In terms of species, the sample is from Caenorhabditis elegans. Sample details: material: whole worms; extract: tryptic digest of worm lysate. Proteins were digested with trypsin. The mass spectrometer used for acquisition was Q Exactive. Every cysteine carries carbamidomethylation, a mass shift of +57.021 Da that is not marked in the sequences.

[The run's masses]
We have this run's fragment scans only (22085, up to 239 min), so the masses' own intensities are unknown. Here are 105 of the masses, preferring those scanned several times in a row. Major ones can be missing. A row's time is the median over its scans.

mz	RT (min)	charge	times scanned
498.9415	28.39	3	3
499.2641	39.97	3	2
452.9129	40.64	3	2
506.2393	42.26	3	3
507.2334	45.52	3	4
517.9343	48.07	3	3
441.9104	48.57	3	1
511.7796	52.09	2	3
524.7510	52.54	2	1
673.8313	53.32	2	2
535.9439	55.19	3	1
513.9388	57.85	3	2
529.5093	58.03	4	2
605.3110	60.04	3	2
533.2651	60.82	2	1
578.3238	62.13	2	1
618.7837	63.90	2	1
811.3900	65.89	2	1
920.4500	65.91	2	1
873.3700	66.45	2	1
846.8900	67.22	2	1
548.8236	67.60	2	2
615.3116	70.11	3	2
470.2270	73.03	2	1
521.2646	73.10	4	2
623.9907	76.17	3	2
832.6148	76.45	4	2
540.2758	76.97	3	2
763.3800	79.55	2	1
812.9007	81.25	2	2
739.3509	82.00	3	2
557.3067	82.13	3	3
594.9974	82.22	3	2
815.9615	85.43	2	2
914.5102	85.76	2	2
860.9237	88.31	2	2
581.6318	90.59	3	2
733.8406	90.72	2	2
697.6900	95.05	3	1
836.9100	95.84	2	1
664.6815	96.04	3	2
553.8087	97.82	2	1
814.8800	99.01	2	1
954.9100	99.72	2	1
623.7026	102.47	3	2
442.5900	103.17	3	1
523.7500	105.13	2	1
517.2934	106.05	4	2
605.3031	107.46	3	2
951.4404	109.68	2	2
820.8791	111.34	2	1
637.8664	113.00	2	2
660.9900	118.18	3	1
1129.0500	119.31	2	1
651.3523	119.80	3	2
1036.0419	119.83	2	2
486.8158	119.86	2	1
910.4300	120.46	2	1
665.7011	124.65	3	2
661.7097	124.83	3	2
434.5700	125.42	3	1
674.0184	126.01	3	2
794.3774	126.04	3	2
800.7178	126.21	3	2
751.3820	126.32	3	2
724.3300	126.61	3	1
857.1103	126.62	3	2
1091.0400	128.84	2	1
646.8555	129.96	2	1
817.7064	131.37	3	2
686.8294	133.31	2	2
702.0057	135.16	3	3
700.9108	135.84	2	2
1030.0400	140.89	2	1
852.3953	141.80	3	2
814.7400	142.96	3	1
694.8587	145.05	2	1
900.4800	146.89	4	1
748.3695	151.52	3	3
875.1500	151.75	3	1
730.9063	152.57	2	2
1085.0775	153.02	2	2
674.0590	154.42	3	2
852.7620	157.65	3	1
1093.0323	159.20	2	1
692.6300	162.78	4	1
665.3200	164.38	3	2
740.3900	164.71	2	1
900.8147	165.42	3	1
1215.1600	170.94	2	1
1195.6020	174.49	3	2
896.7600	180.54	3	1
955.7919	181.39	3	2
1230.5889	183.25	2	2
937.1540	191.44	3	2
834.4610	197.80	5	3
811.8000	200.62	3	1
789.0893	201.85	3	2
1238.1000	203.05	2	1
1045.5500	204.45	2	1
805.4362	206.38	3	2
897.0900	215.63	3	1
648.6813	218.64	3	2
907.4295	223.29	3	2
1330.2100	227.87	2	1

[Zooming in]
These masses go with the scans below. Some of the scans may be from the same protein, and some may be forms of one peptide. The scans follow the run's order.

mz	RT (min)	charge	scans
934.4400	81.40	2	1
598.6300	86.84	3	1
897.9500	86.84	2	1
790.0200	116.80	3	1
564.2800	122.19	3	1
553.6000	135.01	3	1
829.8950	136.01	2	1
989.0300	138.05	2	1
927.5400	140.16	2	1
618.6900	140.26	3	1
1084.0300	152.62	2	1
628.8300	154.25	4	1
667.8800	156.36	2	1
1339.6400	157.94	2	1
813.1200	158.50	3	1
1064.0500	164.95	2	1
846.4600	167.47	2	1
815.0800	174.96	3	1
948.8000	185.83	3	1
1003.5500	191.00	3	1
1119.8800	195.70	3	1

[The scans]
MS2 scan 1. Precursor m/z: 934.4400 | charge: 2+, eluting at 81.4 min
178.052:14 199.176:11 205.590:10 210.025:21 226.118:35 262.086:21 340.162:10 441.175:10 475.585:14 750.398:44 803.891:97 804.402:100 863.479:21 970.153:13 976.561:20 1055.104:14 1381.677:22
Candidates:
1) TCPQNCMLITNTSSLK - 0.90
From: 3-hydroxyacyl-CoA dehydrogenase (hacd-1, O44608)
Peak assignments:
226.118,int. PQ
262.086,b2
340.162,int. PQN
750.398,y7
803.891,y14^2
863.479,y8
976.561,y9
1381.677,y12

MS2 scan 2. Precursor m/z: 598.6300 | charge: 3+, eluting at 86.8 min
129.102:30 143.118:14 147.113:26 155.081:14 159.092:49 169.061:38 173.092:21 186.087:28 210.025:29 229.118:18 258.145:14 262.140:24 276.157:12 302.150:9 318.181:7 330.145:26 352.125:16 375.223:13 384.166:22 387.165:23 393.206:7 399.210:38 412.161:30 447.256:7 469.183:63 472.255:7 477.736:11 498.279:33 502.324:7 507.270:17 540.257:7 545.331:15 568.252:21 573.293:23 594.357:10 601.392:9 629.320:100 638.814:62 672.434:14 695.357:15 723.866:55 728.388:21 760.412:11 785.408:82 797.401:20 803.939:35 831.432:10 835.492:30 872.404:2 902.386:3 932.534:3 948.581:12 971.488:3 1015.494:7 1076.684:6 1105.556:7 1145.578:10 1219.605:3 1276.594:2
Candidates:
1) EAFGIMDQNKDGIIDK - 0.99
From: Myosin regulatory light chain 1 (mlc-1, P19625) (or a close relative)
Peak assignments:
129.102,y1-H2O
147.113,y1
173.092,a2
262.140,y2
318.181,int. FGI
330.145,b3-H2O
375.223,y3
387.165,b4-H2O
507.270,y9-NH3^2
545.331,y5
573.293,y10^2
638.814,y11^2
695.357,y12^2
723.866,y13^2
797.401,y14^2
1145.578,y10
Likely interfering peptide: GQSEADQKIYAVIIEK (3+), giving b2 186.087, y2 276.157, y4 502.324, y5 601.392, y6 672.434, y7 835.492, y8 948.581

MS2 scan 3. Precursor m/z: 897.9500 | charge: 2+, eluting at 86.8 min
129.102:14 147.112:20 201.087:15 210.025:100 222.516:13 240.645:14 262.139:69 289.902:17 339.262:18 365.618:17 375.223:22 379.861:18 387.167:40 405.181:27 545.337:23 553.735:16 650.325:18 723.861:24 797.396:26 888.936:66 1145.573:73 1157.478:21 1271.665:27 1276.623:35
Candidates:
1) EAFGIMDQNKDGIIDK picked at isotope +1 - 0.99
From: Myosin regulatory light chain 1 (mlc-1, P19625) (or a close relative)
Peak assignments:
129.102,y1-H2O
147.112,y1
201.087,b2
262.139,y2
375.223,y3
387.167,b4-H2O
405.181,b4
545.337,y5
723.861,y13^2
797.396,y14^2
888.936,precursor-NH3^2
1145.573,y10
1276.623,y11

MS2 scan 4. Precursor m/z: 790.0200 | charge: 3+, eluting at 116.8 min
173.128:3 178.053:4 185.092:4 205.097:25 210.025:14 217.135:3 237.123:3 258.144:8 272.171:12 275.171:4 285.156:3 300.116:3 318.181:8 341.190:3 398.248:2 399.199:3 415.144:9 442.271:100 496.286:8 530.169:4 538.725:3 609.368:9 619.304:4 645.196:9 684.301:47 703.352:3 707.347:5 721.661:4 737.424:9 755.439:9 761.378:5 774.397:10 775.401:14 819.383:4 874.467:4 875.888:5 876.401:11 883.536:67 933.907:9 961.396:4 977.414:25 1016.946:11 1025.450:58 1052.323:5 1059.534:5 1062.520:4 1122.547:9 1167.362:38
Candidates: no reliable match

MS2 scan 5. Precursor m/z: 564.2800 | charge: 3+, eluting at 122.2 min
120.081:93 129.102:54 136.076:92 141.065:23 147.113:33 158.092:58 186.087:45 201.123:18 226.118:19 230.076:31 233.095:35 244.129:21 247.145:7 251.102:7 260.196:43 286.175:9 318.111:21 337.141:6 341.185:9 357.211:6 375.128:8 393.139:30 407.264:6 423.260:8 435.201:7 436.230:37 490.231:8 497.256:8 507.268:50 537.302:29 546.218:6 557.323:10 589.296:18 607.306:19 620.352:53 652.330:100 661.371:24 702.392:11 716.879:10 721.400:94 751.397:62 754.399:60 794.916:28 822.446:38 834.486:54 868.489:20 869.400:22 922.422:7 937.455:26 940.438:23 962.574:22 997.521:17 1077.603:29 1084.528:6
Candidates:
1) YDKTVFDAVDNYLK - 0.99
From: Dolichyl-diphosphooligosaccharide--protein glycosyltransferase subunit 1 (ribo-1, Q9GZH4)
Peak assignments:
120.081,immonium F
129.102,y1-H2O
136.076,immonium Y
147.113,y1
201.123,int. TV
230.076,int. DN
244.129,int. DK
247.145,int. VF
251.102,a2
260.196,y2
393.139,int. DNY
423.260,y3
435.201,b7^2
490.231,b4-H2O
537.302,y4
589.296,b5-H2O
607.306,b5
652.330,y5
751.397,y6
822.446,y7
869.400,b7
922.422,b8-H2O
937.455,y8
940.438,b8
1084.528,y9
Likely interfering peptide: NAGEMIDKLTLAFNR (3+), giving b2 186.087, y3 436.230, y4 507.268, y5 620.352, y6 721.400, y7 834.486, y8 962.574, y9 1077.603

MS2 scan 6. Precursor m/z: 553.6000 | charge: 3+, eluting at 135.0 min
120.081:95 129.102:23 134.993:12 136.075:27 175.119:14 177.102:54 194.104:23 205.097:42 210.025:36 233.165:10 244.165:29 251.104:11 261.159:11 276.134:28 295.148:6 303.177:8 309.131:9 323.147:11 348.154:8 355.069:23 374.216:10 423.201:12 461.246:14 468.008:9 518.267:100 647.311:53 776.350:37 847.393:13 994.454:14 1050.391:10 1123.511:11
Candidates:
1) GFAFIEFAEEGSAQR - 0.99
From: RRM domain-containing protein (rbm-3.1, O45712)
Peak assignments:
120.081,immonium F
175.119,y1
177.102,a2
205.097,b2
233.165,int. FI-CO
261.159,int. FI
276.134,b3
303.177,y2
348.154,int. EFA
374.216,y3
423.201,b4
461.246,y4
518.267,y5
647.311,y6
776.350,y7
847.393,y8
994.454,y9
1123.511,y10

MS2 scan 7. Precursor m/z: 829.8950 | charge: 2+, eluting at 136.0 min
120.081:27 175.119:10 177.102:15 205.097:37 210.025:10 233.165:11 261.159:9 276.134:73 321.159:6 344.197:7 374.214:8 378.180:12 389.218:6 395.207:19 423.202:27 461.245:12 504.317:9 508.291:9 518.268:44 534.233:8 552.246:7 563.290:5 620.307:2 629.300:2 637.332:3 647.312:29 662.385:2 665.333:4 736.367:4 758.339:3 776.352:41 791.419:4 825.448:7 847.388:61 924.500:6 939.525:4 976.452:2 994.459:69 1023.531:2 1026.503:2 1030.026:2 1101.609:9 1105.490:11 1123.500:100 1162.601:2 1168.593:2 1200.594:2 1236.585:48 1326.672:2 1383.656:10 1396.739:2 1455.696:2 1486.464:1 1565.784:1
Same neutral mass as scan 6, at another charge. Recurring here: scan 6's y3, y4, y5, y6, y7, y8, y9 and y10.
Candidates:
1) GFAFIEFAEEGSAQR - 0.99
From: RRM domain-containing protein (rbm-3.1, O45712)
Peak assignments:
120.081,immonium F
175.119,y1
177.102,a2
205.097,b2
233.165,int. FI-CO
261.159,int. FI
276.134,b3
374.214,y3
395.207,a4
423.202,b4
461.245,y4
518.268,y5
629.300,y6-H2O
637.332,a6
647.312,y6
665.333,b6
758.339,y7-H2O
776.352,y7
847.388,y8
976.452,y9-H2O
994.459,y9
1105.490,y10-H2O
1123.500,y10
1236.585,y11
1383.656,y12

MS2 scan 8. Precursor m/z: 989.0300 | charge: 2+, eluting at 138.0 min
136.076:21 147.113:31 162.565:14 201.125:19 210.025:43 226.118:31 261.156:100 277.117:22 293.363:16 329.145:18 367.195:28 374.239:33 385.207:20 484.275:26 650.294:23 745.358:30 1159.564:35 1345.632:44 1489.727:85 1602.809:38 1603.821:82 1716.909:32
Candidates: not identified

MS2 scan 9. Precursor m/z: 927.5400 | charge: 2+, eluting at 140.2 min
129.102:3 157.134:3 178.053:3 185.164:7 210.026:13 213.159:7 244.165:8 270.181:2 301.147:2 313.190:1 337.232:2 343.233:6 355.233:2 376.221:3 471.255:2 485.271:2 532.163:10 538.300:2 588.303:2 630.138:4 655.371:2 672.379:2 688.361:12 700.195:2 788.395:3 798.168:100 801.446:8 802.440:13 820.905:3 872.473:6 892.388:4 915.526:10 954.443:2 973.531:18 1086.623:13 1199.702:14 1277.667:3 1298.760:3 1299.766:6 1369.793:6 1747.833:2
Candidates:
1) ALATQAVLLTALGNSSPVK - 0.99
From: Peptidase M16 N-terminal domain-containing protein (ucr-2.2, Q22370)
Peak assignments:
129.102,y1-H2O
157.134,a2
343.233,y3
485.271,b5
538.300,b6-H2O
655.371,b7
688.361,y7
801.446,y8
872.473,y9
973.531,y10
1086.623,y11
1199.702,y12
1298.760,y13
1369.793,y14

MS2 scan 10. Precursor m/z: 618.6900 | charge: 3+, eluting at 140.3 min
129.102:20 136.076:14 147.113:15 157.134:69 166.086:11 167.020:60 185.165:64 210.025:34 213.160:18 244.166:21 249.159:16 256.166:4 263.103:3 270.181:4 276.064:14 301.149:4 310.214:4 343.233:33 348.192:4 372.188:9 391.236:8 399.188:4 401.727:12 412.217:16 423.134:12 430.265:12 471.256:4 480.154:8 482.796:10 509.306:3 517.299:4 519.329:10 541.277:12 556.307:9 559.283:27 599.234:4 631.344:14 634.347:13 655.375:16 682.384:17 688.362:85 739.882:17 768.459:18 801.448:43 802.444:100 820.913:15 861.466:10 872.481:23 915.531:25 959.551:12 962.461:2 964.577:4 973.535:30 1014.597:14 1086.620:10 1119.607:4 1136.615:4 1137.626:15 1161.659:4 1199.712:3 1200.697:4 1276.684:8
Same neutral mass as scan 9, in a different charge state and at about the same time. Recurring here: scan 9's b7, y3, y7, y8, y9, y10, y11 and y12.
Candidates:
1) ALATQAVLLTALGNSSPVK - 0.90
From: Peptidase M16 N-terminal domain-containing protein (ucr-2.2, Q22370)
Peak assignments:
129.102,y1-H2O
147.113,y1
157.134,a2
256.166,b3
301.149,int. ATQ
343.233,y3
372.188,int. ATQA
430.265,y4
517.299,y5
556.307,b6
631.344,y6
655.375,b7
688.362,y7
768.459,b8
801.448,y8
872.481,y9
964.577,b10-H2O
973.535,y10
1086.620,y11
1199.712,y12
Likely interfering peptide: VLGFCDFVLPADKFPK (3+), giving b2 213.160, y2 244.166, b3 270.181, y3 391.236, y4 519.329, y7 802.444, y8 915.531, y9 1014.597

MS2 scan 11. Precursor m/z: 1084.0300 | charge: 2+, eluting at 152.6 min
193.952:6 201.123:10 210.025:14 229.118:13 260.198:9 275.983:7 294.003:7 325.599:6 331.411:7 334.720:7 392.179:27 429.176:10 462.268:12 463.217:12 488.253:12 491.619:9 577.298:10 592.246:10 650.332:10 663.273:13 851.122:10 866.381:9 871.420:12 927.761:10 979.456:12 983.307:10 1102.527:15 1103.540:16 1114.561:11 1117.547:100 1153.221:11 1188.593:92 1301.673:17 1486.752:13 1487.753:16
Candidates:
1) DLYASMGQIAPDSQIDAMIK - 0.99
From: Myosin regulatory light chain 1 (mlc-1, P19625) (or a close relative)
Peak assignments:
201.123,a2
229.118,b2
260.198,y2
392.179,b3
462.268,y4
463.217,b4
577.298,y5
663.273,b6-H2O
866.381,b8
979.456,b9
1117.547,y10
1188.593,y11
1301.673,y12
1486.752,y14
1487.753,y14 isotope

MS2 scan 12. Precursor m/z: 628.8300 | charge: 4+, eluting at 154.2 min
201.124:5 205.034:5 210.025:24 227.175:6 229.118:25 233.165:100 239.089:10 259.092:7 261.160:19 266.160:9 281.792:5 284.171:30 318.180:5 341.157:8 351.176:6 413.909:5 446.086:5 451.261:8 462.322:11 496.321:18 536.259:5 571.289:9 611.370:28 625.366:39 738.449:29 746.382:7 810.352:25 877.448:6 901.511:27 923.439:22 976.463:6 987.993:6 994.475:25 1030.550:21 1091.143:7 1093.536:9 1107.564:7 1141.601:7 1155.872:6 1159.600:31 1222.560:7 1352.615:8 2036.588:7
Candidates:
1) FIEVSHWGNIAVEEYIELVHK - 0.90
From: Dolichyl-diphosphooligosaccharide--protein glycosyltransferase subunit 1 (ribo-1, Q9GZH4)
Peak assignments:
201.124,int. EV-CO
229.118,int. EV
233.165,a2
259.092,int. EE
261.160,b2
266.160,y2-H2O
284.171,y2
451.261,y7^2
496.321,y4
625.366,y5
738.449,y6
901.511,y7
1030.550,y8
1159.600,y9

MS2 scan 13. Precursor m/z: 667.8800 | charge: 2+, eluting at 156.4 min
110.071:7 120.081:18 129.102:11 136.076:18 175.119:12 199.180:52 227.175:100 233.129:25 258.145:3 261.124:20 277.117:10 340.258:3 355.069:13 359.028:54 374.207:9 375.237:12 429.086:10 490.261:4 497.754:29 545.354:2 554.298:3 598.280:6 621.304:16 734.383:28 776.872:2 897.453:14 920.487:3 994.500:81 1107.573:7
Candidates:
1) LLIPYLMDSIR picked at isotope +1 - 0.99
From: 3-hydroxyacyl-CoA dehydrogenase (hacd-1, O44608)
Peak assignments:
136.076,immonium Y
175.119,y1
199.180,a2
227.175,b2
233.129,int. PY-CO
261.124,int. PY
340.258,b3
374.207,int. IPY
375.237,y3
490.261,y4
497.754,y8^2
554.298,y9^2
621.304,y5
734.383,y6
897.453,y7
994.500,y8
1107.573,y9

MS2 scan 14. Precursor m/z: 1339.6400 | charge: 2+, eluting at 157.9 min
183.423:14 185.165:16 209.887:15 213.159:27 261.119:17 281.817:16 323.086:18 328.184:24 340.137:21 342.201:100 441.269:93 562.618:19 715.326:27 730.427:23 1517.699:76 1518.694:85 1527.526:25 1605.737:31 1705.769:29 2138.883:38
Candidates:
1) LVEVVSTDETSPETTNFLFNFCK picked at isotope +1 - 0.70
2) LVEVVSTDETSPETTN(+0.98)FLFNFCK - 0.20
From: 3-hydroxyacyl-CoA dehydrogenase (hacd-1, O44608)
Peak assignments (first sequence):
185.165,a2
213.159,b2
328.184,int. VEV
342.201,b3
441.269,b4
715.326,y5
1517.699,y12
1518.694,y12 isotope
1705.769,y14

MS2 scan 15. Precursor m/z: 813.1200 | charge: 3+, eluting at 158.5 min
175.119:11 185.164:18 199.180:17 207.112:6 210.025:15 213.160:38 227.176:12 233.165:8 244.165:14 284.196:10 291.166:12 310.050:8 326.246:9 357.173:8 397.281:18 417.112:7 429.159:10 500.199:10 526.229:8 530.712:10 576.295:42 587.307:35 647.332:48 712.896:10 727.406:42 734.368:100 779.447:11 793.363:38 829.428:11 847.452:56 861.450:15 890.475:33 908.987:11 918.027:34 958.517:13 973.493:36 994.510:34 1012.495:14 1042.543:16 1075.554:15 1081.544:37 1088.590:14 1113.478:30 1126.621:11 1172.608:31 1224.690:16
Candidates:
1) VLIALSKEESATLSFISAGIDGSK picked at isotope +1 - 0.90
From: Dolichyl-diphosphooligosaccharide--protein glycosyltransferase subunit 1 (ribo-1, Q9GZH4)
Peak assignments:
185.164,a2
199.180,int. LI-CO
213.160,b2
227.176,int. LI
291.166,y3
326.246,b3
397.281,b4
576.295,y6
647.332,y7
712.896,b14-H2O^2
734.368,y8
829.428,y9-H2O
847.452,y9
994.510,y10
1081.544,y11
1224.690,b12-H2O

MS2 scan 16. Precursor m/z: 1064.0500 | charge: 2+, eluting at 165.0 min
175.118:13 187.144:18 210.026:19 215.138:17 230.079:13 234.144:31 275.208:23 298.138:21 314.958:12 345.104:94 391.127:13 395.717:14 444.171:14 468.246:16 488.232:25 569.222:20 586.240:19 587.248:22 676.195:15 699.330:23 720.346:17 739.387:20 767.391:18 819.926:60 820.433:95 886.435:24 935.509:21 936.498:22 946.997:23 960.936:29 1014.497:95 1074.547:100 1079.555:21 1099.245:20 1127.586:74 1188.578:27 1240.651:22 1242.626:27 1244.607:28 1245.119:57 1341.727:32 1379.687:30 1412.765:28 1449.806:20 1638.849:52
Candidates:
1) LTGTDPEATIIGAFAMFDKK picked at isotope +1 - 0.90
From: Myosin regulatory light chain 1 (mlc-1, P19625)
Peak assignments:
187.144,a2
215.138,b2
275.208,y2
298.138,int. PEA
488.232,b5
739.387,y6
819.926,y15^2
820.433,y15^2 isotope
886.435,y7
1014.497,y9
1127.586,y10
1240.651,b13
1341.727,y12
1412.765,y13
1638.849,y15

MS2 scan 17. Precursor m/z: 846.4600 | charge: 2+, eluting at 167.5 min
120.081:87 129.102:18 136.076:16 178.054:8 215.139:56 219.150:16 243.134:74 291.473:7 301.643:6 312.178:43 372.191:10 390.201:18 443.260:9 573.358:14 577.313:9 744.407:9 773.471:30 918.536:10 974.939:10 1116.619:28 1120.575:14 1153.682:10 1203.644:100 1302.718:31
Candidates:
1) ELFVSDDLTVAELLK - 0.90
From: Bifunctional 3'-phosphoadenosine 5'-phosphosulfate synthase pps-1 (pps-1, A0A061AE05)
Peak assignments:
120.081,immonium F
129.102,y1-H2O
215.139,a2
243.134,b2
372.191,b3-H2O
390.201,b3
573.358,y5
773.471,y7
1116.619,y10
1203.644,y11
1302.718,y12

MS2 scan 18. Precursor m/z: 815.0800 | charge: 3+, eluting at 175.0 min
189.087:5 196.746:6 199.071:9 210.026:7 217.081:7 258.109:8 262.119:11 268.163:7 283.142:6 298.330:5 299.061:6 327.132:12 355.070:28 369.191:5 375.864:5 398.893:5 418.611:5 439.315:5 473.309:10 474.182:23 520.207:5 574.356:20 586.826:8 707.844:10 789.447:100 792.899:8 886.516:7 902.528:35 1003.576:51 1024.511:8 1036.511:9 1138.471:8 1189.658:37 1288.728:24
Candidates:
1) DTQEYFGNTVVWTLSQTGGVLK - 0.90
From: Peptidase M16 N-terminal domain-containing protein (ucr-2.2, Q22370)
Peak assignments:
189.087,a2
199.071,b2-H2O
217.081,b2
258.109,int. QE
327.132,b3-H2O
473.309,y5
474.182,b4
574.356,y6
789.447,y8
902.528,y9
1003.576,y10
1138.471,b10-NH3
1189.658,y11
1288.728,y12

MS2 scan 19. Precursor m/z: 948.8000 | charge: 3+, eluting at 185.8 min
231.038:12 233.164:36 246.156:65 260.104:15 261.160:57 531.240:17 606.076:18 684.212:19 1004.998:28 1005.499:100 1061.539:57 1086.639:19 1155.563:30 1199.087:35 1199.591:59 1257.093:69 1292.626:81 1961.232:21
Candidates:
1) LFADSGMICLAAFISPFQEDRLDAR picked at isotope +1 - 0.90
From: Bifunctional 3'-phosphoadenosine 5'-phosphosulfate synthase pps-1 (pps-1, A0A061AE05)
Peak assignments:
233.164,a2
246.156,y2
261.160,b2
1004.998,y17^2
1005.499,y17^2 isotope
1061.539,y18^2
1155.563,y20^2
1199.087,y21^2
1199.591,y21^2 isotope

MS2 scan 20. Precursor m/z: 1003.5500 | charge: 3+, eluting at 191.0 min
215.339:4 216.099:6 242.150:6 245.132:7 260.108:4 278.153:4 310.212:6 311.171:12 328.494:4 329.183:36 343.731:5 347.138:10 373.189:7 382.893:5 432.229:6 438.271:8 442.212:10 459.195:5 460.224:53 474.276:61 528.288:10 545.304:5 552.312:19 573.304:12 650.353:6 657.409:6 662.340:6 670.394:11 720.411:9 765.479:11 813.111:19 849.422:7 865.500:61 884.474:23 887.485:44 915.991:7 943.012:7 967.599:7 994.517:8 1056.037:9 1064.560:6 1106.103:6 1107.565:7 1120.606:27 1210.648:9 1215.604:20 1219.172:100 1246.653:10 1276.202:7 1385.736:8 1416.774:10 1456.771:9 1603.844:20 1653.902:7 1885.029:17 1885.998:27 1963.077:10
Candidates:
1) LSQMLPVIQNPALFAGLHFFNPVPVMK - 0.90
From: 3-hydroxyacyl-CoA dehydrogenase (hacd-1, O44608)
Peak assignments:
216.099,int. SQ
242.150,int. IQ
245.132,int. ML
260.108,int. QM
278.153,y2
310.212,int. LPV
311.171,b3-H2O
329.183,b3
347.138,int. SQM
373.189,int. QML
432.229,a4
438.271,int. PVIQ
442.212,b4-H2O
460.224,b4
474.276,y4
552.312,int. PVIQN
573.304,b5
670.394,y6
943.012,y17^2
1120.606,y20^2
1385.736,y12
1456.771,y13
1603.844,y14
1885.029,y17

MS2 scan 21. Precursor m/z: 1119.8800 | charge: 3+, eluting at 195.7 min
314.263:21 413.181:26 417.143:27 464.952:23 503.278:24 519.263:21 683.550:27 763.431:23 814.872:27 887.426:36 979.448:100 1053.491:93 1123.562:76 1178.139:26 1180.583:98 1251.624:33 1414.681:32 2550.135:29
Candidates:
1) VLDPEWTVLSIFPSPMMYAGPTEVQWHAR - 0.60
From: Bifunctional 3'-phosphoadenosine 5'-phosphosulfate synthase pps-1 (pps-1, A0A061AE05), if the peptide is right
Peak assignments:
413.181,int. PEW
979.448,y17^2
1123.562,y9
1180.583,y10
1251.624,y11
1414.681,y12

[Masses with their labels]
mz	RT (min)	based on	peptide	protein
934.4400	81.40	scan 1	TCPQNCMLITNTSSLK	hacd-1
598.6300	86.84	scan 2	EAFGIMDQNKDGIIDK	mlc-1 (or a close relative)
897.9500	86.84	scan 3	EAFGIMDQNKDGIIDK picked at isotope +1	mlc-1 (or a close relative)
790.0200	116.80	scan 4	not assigned	-
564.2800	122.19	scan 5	YDKTVFDAVDNYLK	ribo-1
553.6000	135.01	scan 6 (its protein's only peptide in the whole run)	GFAFIEFAEEGSAQR	rbm-3.1 (rests on one peptide)
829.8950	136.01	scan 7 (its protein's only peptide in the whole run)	GFAFIEFAEEGSAQR	rbm-3.1 (rests on one peptide)
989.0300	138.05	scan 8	not assigned	-
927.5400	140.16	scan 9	ALATQAVLLTALGNSSPVK	ucr-2.2
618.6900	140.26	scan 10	ALATQAVLLTALGNSSPVK	ucr-2.2
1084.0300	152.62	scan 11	DLYASMGQIAPDSQIDAMIK	mlc-1 (or a close relative)
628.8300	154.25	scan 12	FIEVSHWGNIAVEEYIELVHK	ribo-1
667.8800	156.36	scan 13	LLIPYLMDSIR picked at isotope +1	hacd-1
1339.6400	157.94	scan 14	LVEVVSTDETSPETTNFLFNFCK picked at isotope +1 (uncertain)	hacd-1
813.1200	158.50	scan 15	VLIALSKEESATLSFISAGIDGSK picked at isotope +1	ribo-1
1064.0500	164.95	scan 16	LTGTDPEATIIGAFAMFDKK picked at isotope +1	mlc-1
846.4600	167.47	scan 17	ELFVSDDLTVAELLK	pps-1
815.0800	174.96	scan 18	DTQEYFGNTVVWTLSQTGGVLK	ucr-2.2
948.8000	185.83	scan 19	LFADSGMICLAAFISPFQEDRLDAR picked at isotope +1	pps-1
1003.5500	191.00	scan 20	LSQMLPVIQNPALFAGLHFFNPVPVMK	hacd-1
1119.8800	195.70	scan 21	VLDPEWTVLSIFPSPMMYAGPTEVQWHAR (uncertain)	pps-1, if the peptide is right

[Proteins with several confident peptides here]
- Scans 1, 13, 14 and 20: 4 peptides of 3-hydroxyacyl-CoA dehydrogenase (hacd-1, O44608). These scans cover residues 123-188 and 208-218 of its 299 residues.
- Scans 2, 3, 11 and 16: 3 peptides of Myosin regulatory light chain 1 (mlc-1, P19625). These scans cover residues 31-46, 51-70 and 89-108 of its 170 residues. 2 of the peptides could also come from a close relative.
- Scans 5, 12 and 15: 3 peptides of Dolichyl-diphosphooligosaccharide--protein glycosyltransferase subunit 1 (ribo-1, Q9GZH4). These scans cover residues 54-77, 215-235 and 538-551 of its 586 residues.
- Scans 9, 10 and 18: 2 peptides of Peptidase M16 N-terminal domain-containing protein (ucr-2.2, Q22370). These scans cover residues 74-95 and 266-284 of its 422 residues.
- Scans 17 and 19: 2 peptides of Bifunctional 3'-phosphoadenosine 5'-phosphosulfate synthase pps-1 (pps-1, A0A061AE05). These scans cover residues 123-147 and 244-258 of its 654 residues. Scan 21 may belong here too.